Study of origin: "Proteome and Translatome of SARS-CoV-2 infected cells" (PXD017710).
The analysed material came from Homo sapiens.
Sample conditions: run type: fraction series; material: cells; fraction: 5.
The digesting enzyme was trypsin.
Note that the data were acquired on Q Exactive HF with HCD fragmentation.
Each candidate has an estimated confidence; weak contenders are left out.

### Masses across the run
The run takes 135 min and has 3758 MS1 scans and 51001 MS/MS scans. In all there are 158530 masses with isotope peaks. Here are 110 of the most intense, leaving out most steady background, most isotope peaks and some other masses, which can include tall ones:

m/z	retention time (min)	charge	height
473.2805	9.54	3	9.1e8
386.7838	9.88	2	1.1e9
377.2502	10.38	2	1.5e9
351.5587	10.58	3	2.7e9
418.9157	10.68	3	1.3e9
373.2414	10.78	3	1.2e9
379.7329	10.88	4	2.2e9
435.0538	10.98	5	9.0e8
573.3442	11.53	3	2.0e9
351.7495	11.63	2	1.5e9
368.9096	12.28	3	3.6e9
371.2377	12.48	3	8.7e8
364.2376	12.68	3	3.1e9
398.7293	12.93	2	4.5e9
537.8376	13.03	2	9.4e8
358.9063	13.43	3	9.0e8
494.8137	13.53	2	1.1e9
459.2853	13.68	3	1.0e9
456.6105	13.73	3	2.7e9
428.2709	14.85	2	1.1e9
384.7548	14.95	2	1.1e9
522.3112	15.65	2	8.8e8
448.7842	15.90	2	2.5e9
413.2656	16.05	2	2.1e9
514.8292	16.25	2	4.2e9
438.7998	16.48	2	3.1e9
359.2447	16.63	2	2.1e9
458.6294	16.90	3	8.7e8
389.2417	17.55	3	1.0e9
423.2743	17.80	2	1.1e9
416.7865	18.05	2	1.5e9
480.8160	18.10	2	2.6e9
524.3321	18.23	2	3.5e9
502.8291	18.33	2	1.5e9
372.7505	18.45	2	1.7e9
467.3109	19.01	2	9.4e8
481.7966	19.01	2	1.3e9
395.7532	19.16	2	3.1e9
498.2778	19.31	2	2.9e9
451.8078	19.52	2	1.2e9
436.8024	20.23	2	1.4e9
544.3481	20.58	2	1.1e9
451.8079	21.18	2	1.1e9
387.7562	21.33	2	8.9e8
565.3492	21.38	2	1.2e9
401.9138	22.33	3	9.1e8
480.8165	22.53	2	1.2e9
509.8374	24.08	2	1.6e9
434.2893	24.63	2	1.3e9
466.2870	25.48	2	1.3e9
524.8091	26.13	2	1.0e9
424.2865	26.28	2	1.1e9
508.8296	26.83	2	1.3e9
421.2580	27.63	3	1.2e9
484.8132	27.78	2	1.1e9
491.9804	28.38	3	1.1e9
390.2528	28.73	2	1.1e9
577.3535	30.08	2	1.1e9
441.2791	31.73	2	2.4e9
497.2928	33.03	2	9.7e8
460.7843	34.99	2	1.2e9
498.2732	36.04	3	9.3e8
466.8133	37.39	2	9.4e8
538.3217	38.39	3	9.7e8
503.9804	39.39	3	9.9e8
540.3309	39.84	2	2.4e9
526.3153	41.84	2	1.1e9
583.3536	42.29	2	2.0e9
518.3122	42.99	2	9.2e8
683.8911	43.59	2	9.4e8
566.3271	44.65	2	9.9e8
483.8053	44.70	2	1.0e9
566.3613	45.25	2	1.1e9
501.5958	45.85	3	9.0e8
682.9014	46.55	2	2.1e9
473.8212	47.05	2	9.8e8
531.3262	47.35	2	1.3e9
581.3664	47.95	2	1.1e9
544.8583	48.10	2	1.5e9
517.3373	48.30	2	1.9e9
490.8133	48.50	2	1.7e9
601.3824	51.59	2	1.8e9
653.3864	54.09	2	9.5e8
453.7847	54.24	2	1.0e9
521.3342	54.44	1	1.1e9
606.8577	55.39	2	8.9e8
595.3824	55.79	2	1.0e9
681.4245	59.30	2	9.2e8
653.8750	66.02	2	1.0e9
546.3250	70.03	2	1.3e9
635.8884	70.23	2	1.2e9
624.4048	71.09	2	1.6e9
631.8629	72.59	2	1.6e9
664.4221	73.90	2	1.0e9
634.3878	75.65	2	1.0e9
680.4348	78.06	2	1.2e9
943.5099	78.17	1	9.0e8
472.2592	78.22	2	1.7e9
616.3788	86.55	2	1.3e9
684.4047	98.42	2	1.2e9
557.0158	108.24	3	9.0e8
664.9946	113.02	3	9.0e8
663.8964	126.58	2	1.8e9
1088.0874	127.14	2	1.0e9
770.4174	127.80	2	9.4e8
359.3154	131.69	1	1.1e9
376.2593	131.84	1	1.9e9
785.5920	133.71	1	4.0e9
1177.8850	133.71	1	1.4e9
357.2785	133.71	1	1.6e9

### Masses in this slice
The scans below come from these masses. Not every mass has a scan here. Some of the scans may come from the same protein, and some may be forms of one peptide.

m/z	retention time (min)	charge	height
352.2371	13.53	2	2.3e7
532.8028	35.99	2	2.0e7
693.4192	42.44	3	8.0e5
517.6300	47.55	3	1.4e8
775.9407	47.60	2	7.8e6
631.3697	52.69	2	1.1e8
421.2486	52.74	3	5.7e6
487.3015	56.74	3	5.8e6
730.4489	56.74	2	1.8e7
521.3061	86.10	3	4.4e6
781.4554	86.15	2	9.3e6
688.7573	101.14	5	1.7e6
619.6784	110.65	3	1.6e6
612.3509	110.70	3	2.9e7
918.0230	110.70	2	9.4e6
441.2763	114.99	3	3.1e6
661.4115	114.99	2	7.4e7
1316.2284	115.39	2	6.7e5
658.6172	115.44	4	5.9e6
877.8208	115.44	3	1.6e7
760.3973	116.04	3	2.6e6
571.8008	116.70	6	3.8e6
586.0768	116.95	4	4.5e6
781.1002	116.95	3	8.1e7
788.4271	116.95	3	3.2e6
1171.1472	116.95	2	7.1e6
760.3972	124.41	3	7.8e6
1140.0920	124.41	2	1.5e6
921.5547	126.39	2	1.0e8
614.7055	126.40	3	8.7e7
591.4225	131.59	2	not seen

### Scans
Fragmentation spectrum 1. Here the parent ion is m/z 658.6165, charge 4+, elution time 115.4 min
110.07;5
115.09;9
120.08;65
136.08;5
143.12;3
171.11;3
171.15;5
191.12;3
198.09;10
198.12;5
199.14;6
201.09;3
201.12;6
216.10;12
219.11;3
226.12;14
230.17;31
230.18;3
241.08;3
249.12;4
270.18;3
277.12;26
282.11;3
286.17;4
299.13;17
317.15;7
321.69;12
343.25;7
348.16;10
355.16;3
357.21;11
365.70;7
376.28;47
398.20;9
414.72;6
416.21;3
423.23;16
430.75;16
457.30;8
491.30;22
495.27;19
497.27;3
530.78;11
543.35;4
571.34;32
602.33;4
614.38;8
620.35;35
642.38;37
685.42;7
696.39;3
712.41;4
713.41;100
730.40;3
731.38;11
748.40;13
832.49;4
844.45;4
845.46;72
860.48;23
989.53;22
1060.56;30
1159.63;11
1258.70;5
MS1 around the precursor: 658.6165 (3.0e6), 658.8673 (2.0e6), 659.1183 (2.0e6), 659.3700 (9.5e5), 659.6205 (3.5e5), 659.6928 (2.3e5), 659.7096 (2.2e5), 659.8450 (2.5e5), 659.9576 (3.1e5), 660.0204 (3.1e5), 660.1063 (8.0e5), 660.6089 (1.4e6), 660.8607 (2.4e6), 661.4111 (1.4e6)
Hits:
* [TMT6plex]-INNAAFEAVVVTNTIPQEDK[TMT6plex] (confidence 0.99)
Protein: Ribose-phosphate pyrophosphokinase 2 (PRPS2, P11908)
Fragment annotation: 376.28 [y1], 491.30 [y2], 620.35 [y3], 748.40 [y4], 845.46 [y5], 423.23 [y5++], 343.25 [b1], 457.30 [b2], 571.34 [b3], 642.38 [b4], 713.41 [b5], 860.48 [b6], 989.53 [b7], 1060.56 [b8], 1159.63 [b9], 1258.70 [b10], 602.33 [y3-H2O], 730.40 [y4-H2O], 731.38 [y4-NH3], 365.70 [y4-H2O++], 414.72 [y5-NH3++], 696.39 [b5-NH3], 543.35 [a3], 614.38 [a4], 685.42 [a5], 832.49 [a6], 143.12 [int AV-CO], 171.11 [int AV], 171.15 [int VV-CO], 191.12 [int AF-CO], 198.09 [int TN-H2O], 198.12 [int PQ-CO], 199.14 [int VV], 201.09 [int EA], 201.12 [int VT], 216.10 [int TN], 219.11 [int AF], 226.12 [int PQ], 249.12 [int FE-CO], 270.18 [int AVV], 277.12 [int FE], 299.13 [int TNT-H2O], 317.15 [int TNT], 348.16 [int AFE], 355.16 [int PQE], 416.21 [int VTNT], 120.08 [F immonium], 230.17 [tag ion]

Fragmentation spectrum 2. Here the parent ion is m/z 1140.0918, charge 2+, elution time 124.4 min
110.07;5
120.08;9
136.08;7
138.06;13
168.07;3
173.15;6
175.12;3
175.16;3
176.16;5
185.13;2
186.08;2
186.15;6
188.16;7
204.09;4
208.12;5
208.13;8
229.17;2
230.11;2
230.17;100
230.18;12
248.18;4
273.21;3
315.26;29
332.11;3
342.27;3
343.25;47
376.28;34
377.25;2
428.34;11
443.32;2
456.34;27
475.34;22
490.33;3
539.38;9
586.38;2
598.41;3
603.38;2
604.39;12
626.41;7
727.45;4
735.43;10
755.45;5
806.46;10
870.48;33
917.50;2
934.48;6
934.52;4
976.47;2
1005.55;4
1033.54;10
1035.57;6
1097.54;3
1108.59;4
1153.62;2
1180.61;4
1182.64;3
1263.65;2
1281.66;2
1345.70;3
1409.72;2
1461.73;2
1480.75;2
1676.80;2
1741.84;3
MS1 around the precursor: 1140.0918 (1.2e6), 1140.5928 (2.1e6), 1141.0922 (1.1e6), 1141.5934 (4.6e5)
Hits:
* [TMT6plex]-LLM[Oxidation]SEDYFTQAMEVK[TMT6plex] (confidence 0.99)
Protein: Leucine-rich PPR motif-containing protein, mitochondrial (LRPPRC, P42704)
Fragment annotation: 376.28 [y1], 475.34 [y2], 604.39 [y3], 735.43 [y4], 806.46 [y5], 934.52 [y6], 1035.57 [y7], 1182.64 [y8], 1345.70 [y9], 1676.80 [y12], 343.25 [b1], 456.34 [b2], 603.38 [b3], 934.48 [b6], 1097.54 [b7], 586.38 [y3-H2O], 917.50 [y6-NH3], 539.38 [b3-CH4SO], 626.41 [b4-CH4SO], 755.45 [b5-CH4SO], 870.48 [b6-CH4SO], 1033.54 [b7-CH4SO], 1180.61 [b8-CH4SO], 1281.66 [b9-CH4SO], 1409.72 [b10-CH4SO], 1480.75 [b11-CH4SO], 315.26 [a1], 428.34 [a2], 230.11 [int TQ], 332.11 [int SED], 120.08 [F immonium], 136.08 [Y immonium], 230.17 [tag ion]

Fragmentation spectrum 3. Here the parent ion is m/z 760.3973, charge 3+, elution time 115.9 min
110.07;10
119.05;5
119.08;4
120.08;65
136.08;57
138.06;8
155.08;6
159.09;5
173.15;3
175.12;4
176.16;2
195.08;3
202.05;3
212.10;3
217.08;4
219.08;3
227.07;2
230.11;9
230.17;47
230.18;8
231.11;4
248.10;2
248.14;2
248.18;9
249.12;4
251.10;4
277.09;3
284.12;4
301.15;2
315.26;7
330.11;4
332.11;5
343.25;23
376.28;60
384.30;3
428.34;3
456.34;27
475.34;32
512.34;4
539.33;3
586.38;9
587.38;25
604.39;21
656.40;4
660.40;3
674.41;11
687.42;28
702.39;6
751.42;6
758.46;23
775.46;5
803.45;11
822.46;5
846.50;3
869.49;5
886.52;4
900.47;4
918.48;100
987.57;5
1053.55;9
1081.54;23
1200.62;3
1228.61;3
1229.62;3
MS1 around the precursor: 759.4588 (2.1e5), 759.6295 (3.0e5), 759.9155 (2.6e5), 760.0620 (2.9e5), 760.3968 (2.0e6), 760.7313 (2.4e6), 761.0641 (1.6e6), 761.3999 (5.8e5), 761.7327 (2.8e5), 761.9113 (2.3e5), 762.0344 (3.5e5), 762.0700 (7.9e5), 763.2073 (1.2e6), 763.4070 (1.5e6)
Same neutral mass as scan 2, at another charge, but 9 min earlier. A modification may sit on another residue here, which would move the fragments between the two sites. The peaks in common include that scan's b1, b2, y1, y2 and y3.
Hits:
* [TMT6plex]-LLMSEDYFTQAM[Oxidation]EVK[TMT6plex] (confidence 0.99)
Protein: Leucine-rich PPR motif-containing protein, mitochondrial (LRPPRC, P42704)
Fragment annotation: 376.28 [y1], 475.34 [y2], 604.39 [y3], 751.42 [y4], 822.46 [y5], 343.25 [b1], 456.34 [b2], 587.38 [b3], 674.41 [b4], 803.45 [b5], 918.48 [b6], 1081.54 [b7], 1228.61 [b8], 586.38 [y3-H2O], 687.42 [y4-CH4SO], 758.46 [y5-CH4SO], 886.52 [y6-CH4SO], 987.57 [y7-CH4SO], 656.40 [b4-H2O], 900.47 [b6-H2O], 315.26 [a1], 428.34 [a2], 775.46 [a5], 1053.55 [a7], 1200.62 [a8], 212.10 [int TQ-H2O], 217.08 [int SE], 219.08 [int MS], 230.11 [int TQ], 231.11 [int FT-H2O], 249.12 [int FT], 277.09 [int M[Oxidation]E], 301.15 [int TQA], 332.11 [int SED], 120.08 [F immonium], 136.08 [Y immonium], 230.17 [tag ion], 1229.62 [b8 M+1]

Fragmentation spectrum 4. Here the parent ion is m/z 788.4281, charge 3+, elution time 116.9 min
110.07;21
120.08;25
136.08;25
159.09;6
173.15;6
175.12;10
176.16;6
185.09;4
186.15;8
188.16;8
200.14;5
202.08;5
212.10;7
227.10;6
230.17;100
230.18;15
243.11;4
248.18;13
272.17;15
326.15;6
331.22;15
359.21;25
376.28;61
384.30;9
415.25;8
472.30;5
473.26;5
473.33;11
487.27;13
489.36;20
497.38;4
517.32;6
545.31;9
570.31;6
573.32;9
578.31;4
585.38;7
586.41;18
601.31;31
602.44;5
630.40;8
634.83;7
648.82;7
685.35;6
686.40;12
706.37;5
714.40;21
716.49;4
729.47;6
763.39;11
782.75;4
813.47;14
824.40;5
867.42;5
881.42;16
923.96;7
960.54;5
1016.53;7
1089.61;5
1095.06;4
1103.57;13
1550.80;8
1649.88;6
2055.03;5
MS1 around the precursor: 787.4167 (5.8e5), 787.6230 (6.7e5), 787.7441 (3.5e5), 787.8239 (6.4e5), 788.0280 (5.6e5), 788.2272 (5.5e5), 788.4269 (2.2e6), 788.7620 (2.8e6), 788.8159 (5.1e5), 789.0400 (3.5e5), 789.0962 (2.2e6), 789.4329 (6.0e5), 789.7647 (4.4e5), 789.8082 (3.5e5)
Hits: no peptide assigned

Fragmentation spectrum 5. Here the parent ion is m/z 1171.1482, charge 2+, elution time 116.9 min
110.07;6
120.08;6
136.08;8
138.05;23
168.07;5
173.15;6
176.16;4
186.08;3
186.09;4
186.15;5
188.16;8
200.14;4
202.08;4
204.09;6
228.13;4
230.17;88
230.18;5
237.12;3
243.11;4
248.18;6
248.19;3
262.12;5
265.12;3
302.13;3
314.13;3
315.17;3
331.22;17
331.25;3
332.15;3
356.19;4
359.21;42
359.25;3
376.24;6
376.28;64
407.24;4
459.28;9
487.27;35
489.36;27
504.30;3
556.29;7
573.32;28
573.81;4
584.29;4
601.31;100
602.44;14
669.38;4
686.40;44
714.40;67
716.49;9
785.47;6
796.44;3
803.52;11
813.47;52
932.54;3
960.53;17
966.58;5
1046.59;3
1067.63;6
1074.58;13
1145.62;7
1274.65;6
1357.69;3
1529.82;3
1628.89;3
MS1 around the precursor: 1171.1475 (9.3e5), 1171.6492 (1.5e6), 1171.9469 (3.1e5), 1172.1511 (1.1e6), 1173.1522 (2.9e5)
Hits:
* [TMT6plex]-EQNIVFNAETYSNLIK[TMT6plex] (confidence 0.99)
Protein: Leucine-rich PPR motif-containing protein, mitochondrial (LRPPRC, P42704)
Fragment annotation: 376.28 [y1], 489.36 [y2], 602.44 [y3], 716.49 [y4], 803.52 [y5], 966.58 [y6], 1067.63 [y7], 359.21 [b1], 487.27 [b2], 601.31 [b3], 714.40 [b4], 813.47 [b5], 960.53 [b6], 1074.58 [b7], 1145.62 [b8], 1274.65 [b9], 359.25 [y1-NH3], 584.29 [b3-NH3], 796.44 [b5-NH3], 1357.69 [b10-H2O], 331.22 [a1], 459.28 [a2], 573.32 [a3], 686.40 [a4], 785.47 [a5], 932.54 [a6], 1046.59 [a7], 186.09 [int NA], 200.14 [int NI-CO], 202.08 [int SN], 228.13 [int NI], 237.12 [int TY-CO], 243.11 [int QN], 262.12 [int FN], 265.12 [int TY], 302.13 [int AET], 315.17 [int SNL], 356.19 [int QNI], 120.08 [F immonium], 136.08 [Y immonium], 230.17 [tag ion]

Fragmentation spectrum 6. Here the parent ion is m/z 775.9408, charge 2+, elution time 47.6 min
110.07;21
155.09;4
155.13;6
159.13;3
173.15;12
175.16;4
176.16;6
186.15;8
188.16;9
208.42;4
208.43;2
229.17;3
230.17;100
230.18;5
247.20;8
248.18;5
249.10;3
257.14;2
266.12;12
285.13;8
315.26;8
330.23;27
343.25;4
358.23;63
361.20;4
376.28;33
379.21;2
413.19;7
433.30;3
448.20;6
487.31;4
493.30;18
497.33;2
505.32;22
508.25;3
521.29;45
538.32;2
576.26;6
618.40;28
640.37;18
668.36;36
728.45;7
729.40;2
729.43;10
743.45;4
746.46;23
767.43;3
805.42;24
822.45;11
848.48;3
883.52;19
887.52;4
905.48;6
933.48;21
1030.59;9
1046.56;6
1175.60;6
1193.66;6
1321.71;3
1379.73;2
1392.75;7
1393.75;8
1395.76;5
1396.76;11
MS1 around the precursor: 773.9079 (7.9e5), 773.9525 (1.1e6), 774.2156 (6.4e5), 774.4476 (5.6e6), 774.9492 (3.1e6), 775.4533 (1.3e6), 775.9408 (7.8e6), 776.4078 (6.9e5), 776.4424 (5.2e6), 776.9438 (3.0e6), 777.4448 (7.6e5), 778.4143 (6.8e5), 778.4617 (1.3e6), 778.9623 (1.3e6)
Hits:
* [TMT6plex]-QYFHQLEK[TMT6plex] (confidence 0.99)
Protein: Leucine-rich PPR motif-containing protein, mitochondrial (LRPPRC, P42704)
Fragment annotation: 376.28 [y1], 505.32 [y2], 618.40 [y3], 746.46 [y4], 883.52 [y5], 1030.59 [y6], 1193.66 [y7], 358.23 [b1], 521.29 [b2], 668.36 [b3], 805.42 [b4], 933.48 [b5], 1046.56 [b6], 1175.60 [b7], 487.31 [y2-H2O], 728.45 [y4-H2O], 729.43 [y4-NH3], 330.23 [a1], 493.30 [a2], 640.37 [a3], 905.48 [a5], 767.43 [parent-NH3++], 257.14 [int FH-CO], 266.12 [int HQ], 285.13 [int FH], 379.21 [int HQL], 413.19 [int FHQ], 448.20 [int YFH], 508.25 [int HQLE], 576.26 [int YFHQ], 110.07 [H immonium], 230.17 [tag ion]

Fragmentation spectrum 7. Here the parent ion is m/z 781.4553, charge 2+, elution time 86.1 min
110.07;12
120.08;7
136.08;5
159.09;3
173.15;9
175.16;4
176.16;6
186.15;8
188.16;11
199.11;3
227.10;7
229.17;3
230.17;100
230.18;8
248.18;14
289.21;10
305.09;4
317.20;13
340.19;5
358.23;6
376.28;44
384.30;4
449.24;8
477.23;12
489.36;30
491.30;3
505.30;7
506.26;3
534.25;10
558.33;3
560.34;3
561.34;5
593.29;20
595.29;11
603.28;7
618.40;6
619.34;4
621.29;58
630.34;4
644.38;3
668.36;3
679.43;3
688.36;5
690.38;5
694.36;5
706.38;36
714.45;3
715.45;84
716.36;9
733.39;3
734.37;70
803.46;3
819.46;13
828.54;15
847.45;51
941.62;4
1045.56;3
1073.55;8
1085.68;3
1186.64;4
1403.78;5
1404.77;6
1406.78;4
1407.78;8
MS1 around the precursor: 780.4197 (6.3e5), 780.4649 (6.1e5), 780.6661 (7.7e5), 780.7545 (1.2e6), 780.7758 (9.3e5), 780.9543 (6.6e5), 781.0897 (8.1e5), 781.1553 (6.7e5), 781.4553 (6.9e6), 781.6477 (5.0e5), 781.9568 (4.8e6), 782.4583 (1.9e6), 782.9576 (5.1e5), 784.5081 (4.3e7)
Hits:
* [TMT6plex]-SC[Carbamidomethyl]GSLLPELK[TMT6plex] (confidence 0.99)
Protein: Leucine-rich PPR motif-containing protein, mitochondrial (LRPPRC, P42704)
Fragment annotation: 376.28 [y1], 489.36 [y2], 618.40 [y3], 715.45 [y4], 828.54 [y5], 941.62 [y6], 1085.68 [y8], 317.20 [b1], 477.23 [b2], 534.25 [b3], 621.29 [b4], 734.37 [b5], 847.45 [b6], 1073.55 [b8], 1186.64 [b9], 603.28 [b4-H2O], 716.36 [b5-H2O], 289.21 [a1], 449.24 [a2], 506.26 [a3], 593.29 [a4], 706.38 [a5], 819.46 [a6], 1045.56 [a8], 199.11 [int PE-CO], 227.10 [int PE], 305.09 [int C[Carbamidomethyl]GS], 340.19 [int LPE], 230.17 [tag ion]

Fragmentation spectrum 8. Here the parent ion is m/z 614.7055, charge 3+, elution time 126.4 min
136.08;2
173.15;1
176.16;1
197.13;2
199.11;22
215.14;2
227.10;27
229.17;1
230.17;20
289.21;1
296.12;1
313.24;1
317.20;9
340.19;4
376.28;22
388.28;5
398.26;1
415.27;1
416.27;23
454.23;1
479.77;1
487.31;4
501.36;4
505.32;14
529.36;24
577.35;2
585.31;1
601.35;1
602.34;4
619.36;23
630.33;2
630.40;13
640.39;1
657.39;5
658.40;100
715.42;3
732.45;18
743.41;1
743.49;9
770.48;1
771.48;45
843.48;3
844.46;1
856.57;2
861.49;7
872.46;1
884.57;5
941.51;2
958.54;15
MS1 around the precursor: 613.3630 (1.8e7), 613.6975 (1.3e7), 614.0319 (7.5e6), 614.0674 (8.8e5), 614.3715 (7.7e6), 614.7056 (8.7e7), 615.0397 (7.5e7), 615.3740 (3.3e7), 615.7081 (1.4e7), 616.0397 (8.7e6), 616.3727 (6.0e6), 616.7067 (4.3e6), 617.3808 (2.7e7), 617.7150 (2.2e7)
Hits:
* [TMT6plex]-SVLELIPELNEK[TMT6plex] (confidence 0.99)
Protein: Leucine-rich PPR motif-containing protein, mitochondrial (LRPPRC, P42704)
Fragment annotation: 376.28 [y1], 505.32 [y2], 619.36 [y3], 732.45 [y4], 861.49 [y5], 958.54 [y6], 479.77 [y6++], 317.20 [b1], 416.27 [b2], 529.36 [b3], 658.40 [b4], 771.48 [b5], 884.57 [b6], 487.31 [y2-H2O], 601.35 [y3-H2O], 602.34 [y3-NH3], 715.42 [y4-NH3], 843.48 [y5-H2O], 844.46 [y5-NH3], 941.51 [y6-NH3], 398.26 [b2-H2O], 640.39 [b4-H2O], 289.21 [a1], 388.28 [a2], 501.36 [a3], 630.40 [a4], 743.49 [a5], 856.57 [a6], 199.11 [int PE-CO], 227.10 [int PE], 340.19 [int IPE], 454.23 [int PELN], 230.17 [tag ion]

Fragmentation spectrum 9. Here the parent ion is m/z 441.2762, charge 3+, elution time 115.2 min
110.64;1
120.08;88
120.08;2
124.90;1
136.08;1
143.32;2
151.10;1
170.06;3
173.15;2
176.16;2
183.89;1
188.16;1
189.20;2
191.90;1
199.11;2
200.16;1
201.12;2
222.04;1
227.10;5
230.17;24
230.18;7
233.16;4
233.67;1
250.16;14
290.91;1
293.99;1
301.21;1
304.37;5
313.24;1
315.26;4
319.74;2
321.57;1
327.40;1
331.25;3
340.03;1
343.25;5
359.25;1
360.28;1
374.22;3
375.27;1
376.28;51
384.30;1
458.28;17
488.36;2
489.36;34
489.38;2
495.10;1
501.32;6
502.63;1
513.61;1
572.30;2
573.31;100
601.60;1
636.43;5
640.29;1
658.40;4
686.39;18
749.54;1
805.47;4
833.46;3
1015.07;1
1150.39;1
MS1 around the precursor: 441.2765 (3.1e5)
Hits:
* [TMT6plex]-LDDLFLK[TMT6plex] (confidence 0.99)
Protein: Leucine-rich PPR motif-containing protein, mitochondrial (LRPPRC, P42704)
Fragment annotation: 376.28 [y1], 489.36 [y2], 636.43 [y3], 343.25 [b1], 458.28 [b2], 573.31 [b3], 686.39 [b4], 833.46 [b5], 359.25 [y1-NH3], 315.26 [a1], 658.40 [a4], 805.47 [a5], 120.08 [F immonium], 230.17 [tag ion]

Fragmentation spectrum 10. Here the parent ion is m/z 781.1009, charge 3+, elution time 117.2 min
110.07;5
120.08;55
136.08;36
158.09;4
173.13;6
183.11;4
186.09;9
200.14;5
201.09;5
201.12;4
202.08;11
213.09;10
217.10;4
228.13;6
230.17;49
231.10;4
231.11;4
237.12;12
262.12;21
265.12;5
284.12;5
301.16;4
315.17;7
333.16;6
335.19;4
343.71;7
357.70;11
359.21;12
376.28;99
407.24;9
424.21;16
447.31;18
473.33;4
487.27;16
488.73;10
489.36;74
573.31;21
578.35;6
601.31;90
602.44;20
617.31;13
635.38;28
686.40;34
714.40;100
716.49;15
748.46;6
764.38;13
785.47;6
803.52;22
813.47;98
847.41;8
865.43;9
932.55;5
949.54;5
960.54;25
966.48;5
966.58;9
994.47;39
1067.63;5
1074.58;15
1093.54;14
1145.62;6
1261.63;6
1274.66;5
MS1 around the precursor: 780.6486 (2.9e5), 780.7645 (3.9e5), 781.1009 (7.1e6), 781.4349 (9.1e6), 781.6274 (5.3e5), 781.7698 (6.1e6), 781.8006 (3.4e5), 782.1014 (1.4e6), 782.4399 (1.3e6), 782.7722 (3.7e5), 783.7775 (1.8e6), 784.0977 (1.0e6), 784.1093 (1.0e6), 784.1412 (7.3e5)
The same neutral mass as scan 5, at another charge and at about the same time. Recurring here: scan 5's b9, y1, y2, y3, y4, y5, y6 and y7.
Hits:
* [TMT6plex]-EQNIVFNAETYSNLIK[TMT6plex] (confidence 0.99)
Protein: Leucine-rich PPR motif-containing protein, mitochondrial (LRPPRC, P42704)
Fragment annotation: 376.28 [y1], 489.36 [y2], 602.44 [y3], 716.49 [y4], 803.52 [y5], 966.58 [y6], 1067.63 [y7], 359.21 [b1], 487.27 [b2], 601.31 [b3], 714.40 [b4], 813.47 [b5], 960.54 [b6], 1074.58 [b7], 1145.62 [b8], 1274.66 [b9], 686.40 [a4], 785.47 [a5], 932.55 [a6], 158.09 [int NA-CO], 186.09 [int NA], 200.14 [int NI-CO], 201.09 [int AE], 202.08 [int SN], 213.09 [int ET-H2O], 228.13 [int NI], 231.10 [int ET], 237.12 [int TY-CO], 262.12 [int FN], 265.12 [int TY], 315.17 [int SNL], 333.16 [int FNA], 120.08 [F immonium], 136.08 [Y immonium], 230.17 [tag ion]
Further peaks fit a co-eluting peptide: [TMT6plex]-DQGSFTEVVSISNLGMAK[TMT6plex], 3+, precursor 781.09. Ions: 447.31 [y2], 578.35 [y3], 617.31 [b4], 635.38 [y4], 748.46 [y5], 764.38 [b5], 865.43 [b6], 949.54 [y7], 994.47 [b7], 1093.54 [b8]

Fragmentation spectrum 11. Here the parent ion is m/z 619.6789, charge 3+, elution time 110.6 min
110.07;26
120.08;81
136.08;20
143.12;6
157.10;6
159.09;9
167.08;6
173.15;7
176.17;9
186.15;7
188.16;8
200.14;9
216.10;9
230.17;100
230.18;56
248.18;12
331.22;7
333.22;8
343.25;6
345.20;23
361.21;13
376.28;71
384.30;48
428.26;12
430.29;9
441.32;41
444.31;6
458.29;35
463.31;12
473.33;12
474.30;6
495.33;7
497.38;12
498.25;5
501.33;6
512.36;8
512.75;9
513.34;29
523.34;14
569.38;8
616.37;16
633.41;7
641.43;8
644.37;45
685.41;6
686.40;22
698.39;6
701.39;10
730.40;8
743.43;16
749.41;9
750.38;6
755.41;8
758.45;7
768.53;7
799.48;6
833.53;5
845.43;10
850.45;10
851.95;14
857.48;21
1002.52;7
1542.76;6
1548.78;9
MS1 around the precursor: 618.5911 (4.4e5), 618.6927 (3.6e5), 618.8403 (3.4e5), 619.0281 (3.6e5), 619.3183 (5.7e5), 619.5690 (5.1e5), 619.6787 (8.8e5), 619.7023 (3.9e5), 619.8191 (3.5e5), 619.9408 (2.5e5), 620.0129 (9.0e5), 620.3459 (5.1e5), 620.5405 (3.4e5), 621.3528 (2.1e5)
Hits:
* [TMT6plex]-MLNGLEDSIGLSK[TMT6plex], carrying a sodium ion in place of a proton (+21.982 Da) at an undetermined site (confidence 0.40)
Protein: Leucine-rich PPR motif-containing protein, mitochondrial (LRPPRC, P42704), if the peptide is right
Fragment annotation: 376.28 [y1], 463.31 [y2], 633.41 [y4], 833.53 [y6], 361.21 [b1], 474.30 [b2], 758.45 [b5], 333.22 [a1], 230.17 [tag ion]

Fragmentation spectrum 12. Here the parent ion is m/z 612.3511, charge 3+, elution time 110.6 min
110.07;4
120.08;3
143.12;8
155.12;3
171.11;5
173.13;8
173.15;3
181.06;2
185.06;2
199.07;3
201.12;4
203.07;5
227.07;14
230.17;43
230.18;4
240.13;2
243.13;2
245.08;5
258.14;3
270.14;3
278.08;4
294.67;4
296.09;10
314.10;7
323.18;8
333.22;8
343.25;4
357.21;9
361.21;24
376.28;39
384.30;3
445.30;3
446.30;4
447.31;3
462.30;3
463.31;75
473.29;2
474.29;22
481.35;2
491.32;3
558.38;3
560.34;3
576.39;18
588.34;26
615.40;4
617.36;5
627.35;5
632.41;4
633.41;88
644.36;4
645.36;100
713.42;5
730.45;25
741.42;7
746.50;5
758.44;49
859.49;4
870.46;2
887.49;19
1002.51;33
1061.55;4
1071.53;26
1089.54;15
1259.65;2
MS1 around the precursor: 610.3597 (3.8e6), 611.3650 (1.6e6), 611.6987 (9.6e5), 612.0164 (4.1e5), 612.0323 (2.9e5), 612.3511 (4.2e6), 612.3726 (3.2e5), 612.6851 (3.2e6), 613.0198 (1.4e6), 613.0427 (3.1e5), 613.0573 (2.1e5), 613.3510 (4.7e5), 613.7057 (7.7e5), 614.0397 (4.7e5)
Hits:
* [TMT6plex]-MLNGLEDSIGLSK[TMT6plex] (confidence 0.99)
Protein: Leucine-rich PPR motif-containing protein, mitochondrial (LRPPRC, P42704)
Fragment annotation: 376.28 [y1], 463.31 [y2], 576.39 [y3], 633.41 [y4], 746.50 [y5], 361.21 [b1], 474.29 [b2], 588.34 [b3], 645.36 [b4], 758.44 [b5], 887.49 [b6], 1002.51 [b7], 1089.54 [b8], 1259.65 [b10], 445.30 [y2-H2O], 558.38 [y3-H2O], 615.40 [y4-H2O], 627.35 [b4-H2O], 741.42 [b5-NH3], 870.46 [b6-NH3], 1071.53 [b8-H2O], 333.22 [a1], 446.30 [a2], 560.34 [a3], 617.36 [a4], 730.45 [a5], 859.49 [a6], 1061.55 [a8], 143.12 [int GL-CO], 171.11 [int GL], 173.13 [int SI-CO], 185.06 [int DS-H2O], 201.12 [int SI], 203.07 [int DS], 227.07 [int ED-H2O], 240.13 [int SIG-H2O], 243.13 [int LE], 245.08 [int ED], 258.14 [int SIG], 230.17 [tag ion]

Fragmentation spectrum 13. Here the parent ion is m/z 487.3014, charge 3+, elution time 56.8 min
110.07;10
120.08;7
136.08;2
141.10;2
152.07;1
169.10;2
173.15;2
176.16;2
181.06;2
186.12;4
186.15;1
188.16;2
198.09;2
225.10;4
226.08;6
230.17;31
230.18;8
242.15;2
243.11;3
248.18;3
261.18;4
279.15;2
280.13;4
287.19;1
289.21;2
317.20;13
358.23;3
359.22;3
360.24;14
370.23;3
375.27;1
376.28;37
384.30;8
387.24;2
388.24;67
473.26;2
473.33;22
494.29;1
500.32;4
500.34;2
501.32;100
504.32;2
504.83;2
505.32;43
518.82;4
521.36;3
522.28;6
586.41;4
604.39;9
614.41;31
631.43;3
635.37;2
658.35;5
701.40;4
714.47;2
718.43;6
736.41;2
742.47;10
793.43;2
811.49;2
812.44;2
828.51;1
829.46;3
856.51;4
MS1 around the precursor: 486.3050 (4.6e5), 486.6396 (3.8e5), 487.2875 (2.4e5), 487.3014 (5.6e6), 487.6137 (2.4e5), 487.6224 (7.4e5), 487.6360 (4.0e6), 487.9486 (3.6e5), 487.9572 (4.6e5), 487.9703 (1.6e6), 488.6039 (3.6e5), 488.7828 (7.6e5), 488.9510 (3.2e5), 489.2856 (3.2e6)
Hits:
* [TMT6plex]-SAIIQNVEK[TMT6plex] (confidence 0.99)
Protein: 1-phosphatidylinositol 4,5-bisphosphate phosphodiesterase gamma-1 (PLCG1, P19174)
Fragment annotation: 376.28 [y1], 505.32 [y2], 604.39 [y3], 718.43 [y4], 317.20 [b1], 388.24 [b2], 501.32 [b3], 614.41 [b4], 742.47 [b5], 856.51 [b6], 701.40 [y4-NH3], 829.46 [y5-NH3], 370.23 [b2-H2O], 289.21 [a1], 360.24 [a2], 473.33 [a3], 586.41 [a4], 714.47 [a5], 828.51 [a6], 242.15 [int IQ], 243.11 [int QN], 230.17 [tag ion]

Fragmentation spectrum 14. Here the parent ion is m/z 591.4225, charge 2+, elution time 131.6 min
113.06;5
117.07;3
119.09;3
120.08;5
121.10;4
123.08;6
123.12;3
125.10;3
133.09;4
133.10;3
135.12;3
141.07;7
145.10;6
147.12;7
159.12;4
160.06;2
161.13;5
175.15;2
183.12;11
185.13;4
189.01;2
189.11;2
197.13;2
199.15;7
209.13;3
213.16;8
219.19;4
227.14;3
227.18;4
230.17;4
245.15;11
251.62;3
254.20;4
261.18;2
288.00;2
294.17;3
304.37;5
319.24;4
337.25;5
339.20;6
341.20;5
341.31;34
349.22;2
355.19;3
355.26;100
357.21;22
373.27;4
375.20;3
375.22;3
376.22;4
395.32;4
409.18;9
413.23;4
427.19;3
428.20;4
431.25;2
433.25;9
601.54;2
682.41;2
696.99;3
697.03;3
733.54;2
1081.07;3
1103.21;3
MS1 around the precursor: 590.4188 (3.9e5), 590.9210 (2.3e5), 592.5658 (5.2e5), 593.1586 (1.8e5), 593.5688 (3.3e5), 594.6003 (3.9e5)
Hits: no reliable match

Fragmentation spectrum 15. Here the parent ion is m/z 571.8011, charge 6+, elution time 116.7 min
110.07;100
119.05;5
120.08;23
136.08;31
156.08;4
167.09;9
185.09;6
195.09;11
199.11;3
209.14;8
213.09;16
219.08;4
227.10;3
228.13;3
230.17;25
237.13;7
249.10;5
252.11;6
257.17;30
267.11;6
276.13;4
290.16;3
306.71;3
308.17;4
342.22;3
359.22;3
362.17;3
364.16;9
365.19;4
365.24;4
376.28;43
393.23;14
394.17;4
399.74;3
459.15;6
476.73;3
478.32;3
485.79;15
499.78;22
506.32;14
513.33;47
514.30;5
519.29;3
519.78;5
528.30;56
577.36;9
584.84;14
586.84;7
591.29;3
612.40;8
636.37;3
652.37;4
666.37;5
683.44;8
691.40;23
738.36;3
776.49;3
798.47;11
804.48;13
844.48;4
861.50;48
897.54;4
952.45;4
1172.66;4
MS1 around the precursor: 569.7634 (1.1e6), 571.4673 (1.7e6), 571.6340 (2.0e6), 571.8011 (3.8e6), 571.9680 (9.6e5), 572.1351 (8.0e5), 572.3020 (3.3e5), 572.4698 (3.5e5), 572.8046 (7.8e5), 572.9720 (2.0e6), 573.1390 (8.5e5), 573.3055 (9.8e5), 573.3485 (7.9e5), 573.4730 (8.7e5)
Hits:
* [TMT6plex]-YIANLGHGLYPDMDPEHVGAFVDAVHK[TMT6plex] as its M+2 isotope (confidence 0.99)
Protein: Uroporphyrinogen decarboxylase (UROD, P06132)
Fragment annotation: 376.28 [y1], 513.33 [y2], 257.17 [y2++], 612.40 [y3], 306.71 [y3++], 683.44 [y4], 342.22 [y4++], 798.47 [y5], 399.74 [y5++], 897.54 [y6], 1172.66 [y9], 586.84 [y9++], 636.37 [y10++], 393.23 [b1], 506.32 [b2], 577.36 [b3], 691.40 [b4], 804.48 [b5], 861.50 [b6], 499.78 [b7++], 528.30 [b8++], 584.84 [b9++], 666.37 [b10++], 844.48 [b6-NH3], 519.29 [b8-H2O++], 519.78 [b8-NH3++], 365.24 [a1], 478.32 [a2], 776.49 [a5], 167.09 [int GH-CO], 185.09 [int PD-CO], 195.09 [int GH], 199.11 [int PE-CO], 209.14 [int HV-CO], 213.09 [int PD], 227.10 [int PE], 228.13 [int NL], 237.13 [int HV], 249.10 [int EH-H2O], 252.11 [int GHG], 267.11 [int EH], 276.13 [int GAF], 308.17 [int LGH], 362.17 [int FVD], 364.16 [int PEH], 365.19 [int LGHG], 459.15 [int PDMD], 591.29 [int PEHVGA], 110.07 [H immonium], 120.08 [F immonium], 136.08 [Y immonium], 230.17 [tag ion]

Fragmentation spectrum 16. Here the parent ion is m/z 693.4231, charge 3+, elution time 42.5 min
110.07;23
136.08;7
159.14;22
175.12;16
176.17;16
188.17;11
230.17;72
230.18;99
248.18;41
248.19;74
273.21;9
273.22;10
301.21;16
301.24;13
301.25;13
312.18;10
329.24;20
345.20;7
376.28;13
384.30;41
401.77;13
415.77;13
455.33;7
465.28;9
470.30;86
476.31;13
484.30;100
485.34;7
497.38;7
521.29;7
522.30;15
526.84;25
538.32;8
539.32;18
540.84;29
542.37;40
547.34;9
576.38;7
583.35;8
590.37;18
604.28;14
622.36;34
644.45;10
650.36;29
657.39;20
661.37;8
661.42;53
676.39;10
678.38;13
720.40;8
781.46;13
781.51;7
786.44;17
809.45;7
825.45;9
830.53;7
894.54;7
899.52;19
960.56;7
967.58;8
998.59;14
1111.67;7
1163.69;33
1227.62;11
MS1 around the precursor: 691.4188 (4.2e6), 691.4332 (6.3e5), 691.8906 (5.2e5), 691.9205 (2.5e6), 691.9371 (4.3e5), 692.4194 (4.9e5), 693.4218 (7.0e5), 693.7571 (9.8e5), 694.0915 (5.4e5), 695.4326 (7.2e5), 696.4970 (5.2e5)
Hits: unassigned

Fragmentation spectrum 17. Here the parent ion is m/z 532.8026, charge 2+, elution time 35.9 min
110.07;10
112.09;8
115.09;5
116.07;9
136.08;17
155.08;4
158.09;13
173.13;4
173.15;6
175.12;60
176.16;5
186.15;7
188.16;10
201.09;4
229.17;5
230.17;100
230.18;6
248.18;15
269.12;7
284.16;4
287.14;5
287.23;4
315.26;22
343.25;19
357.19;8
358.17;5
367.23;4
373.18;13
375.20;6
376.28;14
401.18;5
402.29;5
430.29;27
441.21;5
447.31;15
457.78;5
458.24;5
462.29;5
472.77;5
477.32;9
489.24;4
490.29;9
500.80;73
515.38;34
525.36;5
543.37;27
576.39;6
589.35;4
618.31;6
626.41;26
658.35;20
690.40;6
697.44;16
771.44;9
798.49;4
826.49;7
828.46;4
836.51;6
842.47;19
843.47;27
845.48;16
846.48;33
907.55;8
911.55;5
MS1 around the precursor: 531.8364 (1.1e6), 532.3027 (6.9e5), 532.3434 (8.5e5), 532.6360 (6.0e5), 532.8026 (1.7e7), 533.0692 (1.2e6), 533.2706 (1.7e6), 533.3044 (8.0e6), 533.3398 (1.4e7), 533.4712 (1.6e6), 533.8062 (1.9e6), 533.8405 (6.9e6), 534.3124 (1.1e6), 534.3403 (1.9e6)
Hits:
* [TMT6plex]-ISIM[Oxidation]AER (confidence 0.98)
Protein: Leucine-rich PPR motif-containing protein, mitochondrial (LRPPRC, P42704)
Fragment annotation: 175.12 [y1], 375.20 [y3], 343.25 [b1], 430.29 [b2], 543.37 [b3], 690.40 [b4], 158.09 [y1-NH3], 287.14 [y2-NH3], 357.19 [y3-H2O], 358.17 [y3-NH3], 458.24 [y4-CH4SO], 658.35 [y6-CH4SO], 525.36 [b3-H2O], 626.41 [b4-CH4SO], 697.44 [b5-CH4SO], 826.49 [b6-CH4SO], 315.26 [a1], 402.29 [a2], 515.38 [a3], 500.80 [parent-CH4SO++], 112.09 [R-NH3 immonium], 230.17 [tag ion]

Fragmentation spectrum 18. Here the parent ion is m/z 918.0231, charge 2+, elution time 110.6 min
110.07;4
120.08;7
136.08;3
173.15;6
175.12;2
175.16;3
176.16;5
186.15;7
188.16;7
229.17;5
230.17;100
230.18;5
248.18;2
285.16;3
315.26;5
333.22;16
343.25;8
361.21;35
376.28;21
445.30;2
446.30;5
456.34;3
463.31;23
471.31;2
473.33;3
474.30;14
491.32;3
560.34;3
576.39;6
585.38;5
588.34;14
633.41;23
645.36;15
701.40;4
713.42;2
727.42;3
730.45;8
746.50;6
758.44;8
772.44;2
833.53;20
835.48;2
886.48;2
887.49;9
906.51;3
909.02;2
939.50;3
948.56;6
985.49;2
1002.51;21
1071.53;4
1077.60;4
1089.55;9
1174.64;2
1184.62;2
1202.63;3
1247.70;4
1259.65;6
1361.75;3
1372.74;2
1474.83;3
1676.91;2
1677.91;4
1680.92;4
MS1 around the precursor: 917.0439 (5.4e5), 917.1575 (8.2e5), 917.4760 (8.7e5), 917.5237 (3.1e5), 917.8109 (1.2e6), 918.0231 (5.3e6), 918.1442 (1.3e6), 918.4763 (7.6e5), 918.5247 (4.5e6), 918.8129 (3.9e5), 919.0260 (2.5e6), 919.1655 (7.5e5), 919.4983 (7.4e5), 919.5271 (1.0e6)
Same neutral mass as scan 12, in a different charge state and at about the same time. The peaks in common include that scan's b7, b8, b10, y1, y2, y3, y4 and y5.
Hits:
* [TMT6plex]-MLNGLEDSIGLSK[TMT6plex] (confidence 0.99)
Protein: Leucine-rich PPR motif-containing protein, mitochondrial (LRPPRC, P42704)
Fragment annotation: 376.28 [y1], 463.31 [y2], 576.39 [y3], 633.41 [y4], 746.50 [y5], 833.53 [y6], 948.56 [y7], 1077.60 [y8], 1247.70 [y10], 1361.75 [y11], 1474.83 [y12], 361.21 [b1], 474.30 [b2], 588.34 [b3], 645.36 [b4], 758.44 [b5], 887.49 [b6], 1002.51 [b7], 1089.55 [b8], 1202.63 [b9], 1259.65 [b10], 1372.74 [b11], 445.30 [y2-H2O], 985.49 [b7-NH3], 1071.53 [b8-H2O], 1184.62 [b9-H2O], 333.22 [a1], 446.30 [a2], 560.34 [a3], 730.45 [a5], 1174.64 [a9], 909.02 [parent-H2O++], 285.16 [int LNG], 230.17 [tag ion]

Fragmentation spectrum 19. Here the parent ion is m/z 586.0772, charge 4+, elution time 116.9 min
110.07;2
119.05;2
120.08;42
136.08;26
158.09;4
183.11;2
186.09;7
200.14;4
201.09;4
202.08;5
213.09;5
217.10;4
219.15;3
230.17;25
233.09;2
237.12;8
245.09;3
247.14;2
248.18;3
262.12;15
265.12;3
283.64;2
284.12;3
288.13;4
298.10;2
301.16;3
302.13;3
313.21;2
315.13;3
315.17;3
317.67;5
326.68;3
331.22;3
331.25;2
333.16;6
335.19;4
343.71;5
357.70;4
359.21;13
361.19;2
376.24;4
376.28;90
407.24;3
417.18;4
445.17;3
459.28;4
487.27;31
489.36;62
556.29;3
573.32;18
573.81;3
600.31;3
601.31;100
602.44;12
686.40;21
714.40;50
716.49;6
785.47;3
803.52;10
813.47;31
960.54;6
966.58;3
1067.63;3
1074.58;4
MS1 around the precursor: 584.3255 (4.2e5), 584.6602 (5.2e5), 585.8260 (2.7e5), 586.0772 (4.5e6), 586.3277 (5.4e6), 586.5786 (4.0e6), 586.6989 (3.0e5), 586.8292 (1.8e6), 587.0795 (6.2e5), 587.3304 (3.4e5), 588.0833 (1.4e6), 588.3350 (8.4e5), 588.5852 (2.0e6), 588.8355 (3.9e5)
Same neutral mass as scan 10, in a different charge state and at about the same time. Recurring here: scan 10's b7, y1, y2, y3, y4, y5, y6 and y7.
Hits:
* [TMT6plex]-EQNIVFNAETYSNLIK[TMT6plex] (confidence 0.99)
Protein: Leucine-rich PPR motif-containing protein, mitochondrial (LRPPRC, P42704)
Fragment annotation: 376.28 [y1], 489.36 [y2], 602.44 [y3], 716.49 [y4], 803.52 [y5], 966.58 [y6], 1067.63 [y7], 359.21 [b1], 487.27 [b2], 601.31 [b3], 714.40 [b4], 813.47 [b5], 960.54 [b6], 1074.58 [b7], 331.22 [a1], 459.28 [a2], 573.32 [a3], 686.40 [a4], 785.47 [a5], 158.09 [int NA-CO], 186.09 [int NA], 201.09 [int AE], 202.08 [int SN], 219.15 [int VF-CO], 237.12 [int TY-CO], 247.14 [int VF], 262.12 [int FN], 265.12 [int TY], 284.12 [int AET-H2O], 302.13 [int AET], 315.13 [int NAE], 315.17 [int SNL], 333.16 [int FNA], 361.19 [int VFN], 120.08 [F immonium], 136.08 [Y immonium], 230.17 [tag ion]

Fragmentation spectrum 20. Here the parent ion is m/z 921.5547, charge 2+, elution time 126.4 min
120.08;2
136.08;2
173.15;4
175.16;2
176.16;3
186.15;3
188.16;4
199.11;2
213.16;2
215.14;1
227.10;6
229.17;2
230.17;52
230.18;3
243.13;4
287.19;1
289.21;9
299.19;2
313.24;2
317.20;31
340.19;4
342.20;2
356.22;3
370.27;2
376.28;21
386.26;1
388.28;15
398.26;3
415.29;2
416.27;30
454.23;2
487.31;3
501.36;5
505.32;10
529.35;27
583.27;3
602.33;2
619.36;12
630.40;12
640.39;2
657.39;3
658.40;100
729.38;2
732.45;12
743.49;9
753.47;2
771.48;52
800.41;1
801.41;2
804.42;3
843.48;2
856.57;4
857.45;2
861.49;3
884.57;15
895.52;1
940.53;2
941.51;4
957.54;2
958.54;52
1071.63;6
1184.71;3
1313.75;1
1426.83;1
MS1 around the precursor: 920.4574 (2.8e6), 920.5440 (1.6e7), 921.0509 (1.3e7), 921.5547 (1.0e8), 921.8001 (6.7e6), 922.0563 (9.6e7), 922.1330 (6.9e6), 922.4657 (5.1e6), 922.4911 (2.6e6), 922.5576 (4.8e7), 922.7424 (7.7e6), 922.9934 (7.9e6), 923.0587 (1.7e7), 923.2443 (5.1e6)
The same neutral mass as scan 8, at another charge and at about the same time. The peaks in common include that scan's b5, b6, y1, y2, y3, y4, y5 and y6.
Hits:
* [TMT6plex]-SVLELIPELNEK[TMT6plex] (confidence 0.99)
Protein: Leucine-rich PPR motif-containing protein, mitochondrial (LRPPRC, P42704)
Fragment annotation: 376.28 [y1], 505.32 [y2], 619.36 [y3], 732.45 [y4], 861.49 [y5], 958.54 [y6], 1071.63 [y7], 1184.71 [y8], 1313.75 [y9], 1426.83 [y10], 317.20 [b1], 416.27 [b2], 529.35 [b3], 658.40 [b4], 771.48 [b5], 884.57 [b6], 487.31 [y2-H2O], 602.33 [y3-NH3], 843.48 [y5-H2O], 940.53 [y6-H2O], 941.51 [y6-NH3], 398.26 [b2-H2O], 640.39 [b4-H2O], 753.47 [b5-H2O], 289.21 [a1], 388.28 [a2], 501.36 [a3], 630.40 [a4], 743.49 [a5], 856.57 [a6], 199.11 [int PE-CO], 213.16 [int VL], 215.14 [int LE-CO], 227.10 [int PE], 243.13 [int LE], 340.19 [int IPE], 342.20 [int VLE], 356.22 [int LEL], 454.23 [int PELN], 583.27 [int PELNE], 230.17 [tag ion]

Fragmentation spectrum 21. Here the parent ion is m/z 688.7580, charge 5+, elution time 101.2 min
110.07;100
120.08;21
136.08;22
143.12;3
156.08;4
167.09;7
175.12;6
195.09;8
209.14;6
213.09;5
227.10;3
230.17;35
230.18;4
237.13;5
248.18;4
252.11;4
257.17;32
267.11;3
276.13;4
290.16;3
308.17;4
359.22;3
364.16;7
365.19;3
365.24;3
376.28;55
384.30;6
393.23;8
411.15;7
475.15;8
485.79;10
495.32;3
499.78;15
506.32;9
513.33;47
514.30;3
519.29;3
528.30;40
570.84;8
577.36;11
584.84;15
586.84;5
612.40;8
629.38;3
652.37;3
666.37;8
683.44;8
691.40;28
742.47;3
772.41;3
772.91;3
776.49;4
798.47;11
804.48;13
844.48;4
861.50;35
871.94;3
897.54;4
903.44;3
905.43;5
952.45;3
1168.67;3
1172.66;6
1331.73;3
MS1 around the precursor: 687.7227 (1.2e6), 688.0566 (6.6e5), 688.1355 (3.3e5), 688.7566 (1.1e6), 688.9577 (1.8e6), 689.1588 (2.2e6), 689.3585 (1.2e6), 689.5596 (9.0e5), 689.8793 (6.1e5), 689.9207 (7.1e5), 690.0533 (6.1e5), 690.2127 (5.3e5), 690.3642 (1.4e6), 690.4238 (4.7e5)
Hits:
* [TMT6plex]-YIANLGHGLYPDM[Oxidation]DPEHVGAFVDAVHK[TMT6plex] (confidence 0.99)
Protein: Uroporphyrinogen decarboxylase (UROD, P06132)
Fragment annotation: 376.28 [y1], 513.33 [y2], 257.17 [y2++], 612.40 [y3], 683.44 [y4], 798.47 [y5], 897.54 [y6], 1172.66 [y9], 586.84 [y9++], 393.23 [b1], 506.32 [b2], 577.36 [b3], 691.40 [b4], 804.48 [b5], 861.50 [b6], 499.78 [b7++], 528.30 [b8++], 1168.67 [b9], 584.84 [b9++], 1331.73 [b10], 666.37 [b10++], 772.41 [b12++], 903.44 [b14++], 495.32 [y2-H2O], 844.48 [b6-NH3], 519.29 [b8-H2O++], 365.24 [a1], 776.49 [a5], 167.09 [int GH-CO], 195.09 [int GH], 209.14 [int HV-CO], 213.09 [int PD], 227.10 [int PE], 237.13 [int HV], 252.11 [int GHG], 267.11 [int EH], 276.13 [int GAF], 308.17 [int LGH], 364.16 [int PEH], 365.19 [int LGHG], 475.15 [int PDM[Oxidation]D], 110.07 [H immonium], 120.08 [F immonium], 136.08 [Y immonium], 230.17 [tag ion], 772.91 [b12++ M+1]

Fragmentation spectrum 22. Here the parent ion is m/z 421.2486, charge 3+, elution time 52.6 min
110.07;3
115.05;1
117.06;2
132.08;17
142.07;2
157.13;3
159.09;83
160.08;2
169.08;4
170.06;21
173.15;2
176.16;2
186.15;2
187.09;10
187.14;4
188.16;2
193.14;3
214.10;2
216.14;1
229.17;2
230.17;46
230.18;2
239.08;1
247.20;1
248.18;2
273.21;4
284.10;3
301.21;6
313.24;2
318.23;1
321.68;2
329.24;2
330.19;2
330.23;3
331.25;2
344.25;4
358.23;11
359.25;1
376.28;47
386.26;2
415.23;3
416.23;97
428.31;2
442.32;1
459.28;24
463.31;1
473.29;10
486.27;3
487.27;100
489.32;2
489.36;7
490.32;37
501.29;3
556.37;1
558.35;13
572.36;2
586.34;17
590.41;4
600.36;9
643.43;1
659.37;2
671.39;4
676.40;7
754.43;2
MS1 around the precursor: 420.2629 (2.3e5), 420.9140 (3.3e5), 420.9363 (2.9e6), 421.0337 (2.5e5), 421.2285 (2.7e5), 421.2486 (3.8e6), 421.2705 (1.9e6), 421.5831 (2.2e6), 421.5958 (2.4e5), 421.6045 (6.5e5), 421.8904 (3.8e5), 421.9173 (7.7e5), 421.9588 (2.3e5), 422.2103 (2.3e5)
Hits:
* [TMT6plex]-ADAVWNK[TMT6plex] (confidence 0.99)
Protein: Leucine-rich PPR motif-containing protein, mitochondrial (LRPPRC, P42704)
Fragment annotation: 376.28 [y1], 490.32 [y2], 676.40 [y3], 301.21 [b1], 416.23 [b2], 487.27 [b3], 586.34 [b4], 359.25 [y1-NH3], 473.29 [y2-NH3], 659.37 [y3-NH3], 330.19 [y3-NH3++], 273.21 [a1], 459.28 [a3], 558.35 [a4], 159.09 [W immonium], 230.17 [tag ion]

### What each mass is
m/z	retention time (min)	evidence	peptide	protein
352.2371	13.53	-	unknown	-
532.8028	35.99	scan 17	[TMT6plex]-ISIM[Oxidation]AER	LRPPRC
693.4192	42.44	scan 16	unknown	-
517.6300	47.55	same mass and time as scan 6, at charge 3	[TMT6plex]-QYFHQLEK[TMT6plex]	LRPPRC
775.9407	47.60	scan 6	[TMT6plex]-QYFHQLEK[TMT6plex]	LRPPRC
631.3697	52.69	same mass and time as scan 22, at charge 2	[TMT6plex]-ADAVWNK[TMT6plex]	LRPPRC
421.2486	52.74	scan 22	[TMT6plex]-ADAVWNK[TMT6plex]	LRPPRC
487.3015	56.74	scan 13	[TMT6plex]-SAIIQNVEK[TMT6plex]	PLCG1
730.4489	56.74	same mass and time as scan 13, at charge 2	[TMT6plex]-SAIIQNVEK[TMT6plex]	PLCG1
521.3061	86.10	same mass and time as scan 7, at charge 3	[TMT6plex]-SC[Carbamidomethyl]GSLLPELK[TMT6plex]	LRPPRC
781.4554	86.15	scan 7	[TMT6plex]-SC[Carbamidomethyl]GSLLPELK[TMT6plex]	LRPPRC
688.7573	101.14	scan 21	[TMT6plex]-YIANLGHGLYPDM[Oxidation]DPEHVGAFVDAVHK[TMT6plex]	UROD
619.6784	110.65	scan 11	[TMT6plex]-MLNGLEDSIGLSK[TMT6plex] with a sodium ion in place of a proton (+21.982 Da); the site is not settled (only a guess)	LRPPRC, if the peptide is right
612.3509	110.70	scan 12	[TMT6plex]-MLNGLEDSIGLSK[TMT6plex]	LRPPRC
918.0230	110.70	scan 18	[TMT6plex]-MLNGLEDSIGLSK[TMT6plex]	LRPPRC
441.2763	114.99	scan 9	[TMT6plex]-LDDLFLK[TMT6plex]	LRPPRC
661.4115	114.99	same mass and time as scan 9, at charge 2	[TMT6plex]-LDDLFLK[TMT6plex]	LRPPRC
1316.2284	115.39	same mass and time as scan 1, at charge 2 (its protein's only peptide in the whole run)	[TMT6plex]-INNAAFEAVVVTNTIPQEDK[TMT6plex]	PRPS2 (rests on one peptide)
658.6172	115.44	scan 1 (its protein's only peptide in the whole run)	[TMT6plex]-INNAAFEAVVVTNTIPQEDK[TMT6plex]	PRPS2 (rests on one peptide)
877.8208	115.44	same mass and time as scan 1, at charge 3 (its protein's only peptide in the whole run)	[TMT6plex]-INNAAFEAVVVTNTIPQEDK[TMT6plex]	PRPS2 (rests on one peptide)
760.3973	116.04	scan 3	[TMT6plex]-LLMSEDYFTQAM[Oxidation]EVK[TMT6plex]	LRPPRC
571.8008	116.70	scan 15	[TMT6plex]-YIANLGHGLYPDMDPEHVGAFVDAVHK[TMT6plex] as its M+2 isotope	UROD
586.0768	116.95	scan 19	[TMT6plex]-EQNIVFNAETYSNLIK[TMT6plex]	LRPPRC
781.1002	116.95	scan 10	[TMT6plex]-EQNIVFNAETYSNLIK[TMT6plex]	LRPPRC
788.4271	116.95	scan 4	unknown	-
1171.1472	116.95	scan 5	[TMT6plex]-EQNIVFNAETYSNLIK[TMT6plex]	LRPPRC
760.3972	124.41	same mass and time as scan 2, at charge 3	[TMT6plex]-LLM[Oxidation]SEDYFTQAMEVK[TMT6plex]	LRPPRC
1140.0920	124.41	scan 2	[TMT6plex]-LLM[Oxidation]SEDYFTQAMEVK[TMT6plex]	LRPPRC
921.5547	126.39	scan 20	[TMT6plex]-SVLELIPELNEK[TMT6plex]	LRPPRC
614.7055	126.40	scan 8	[TMT6plex]-SVLELIPELNEK[TMT6plex]	LRPPRC
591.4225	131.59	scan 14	unknown	-

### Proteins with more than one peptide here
- Scans 2, 3, 5, 6, 7, 8, 9, 10, 12, 17, 18, 19, 20 and 22: 9 peptides of Leucine-rich PPR motif-containing protein, mitochondrial (LRPPRC, P42704). These scans cover residues 129-138, 606-613, 974-980, 1060-1090, 1164-1176, 1237-1243, 1306-1317 and 1351-1357 of its 1394 residues. Scan 11 may belong here too.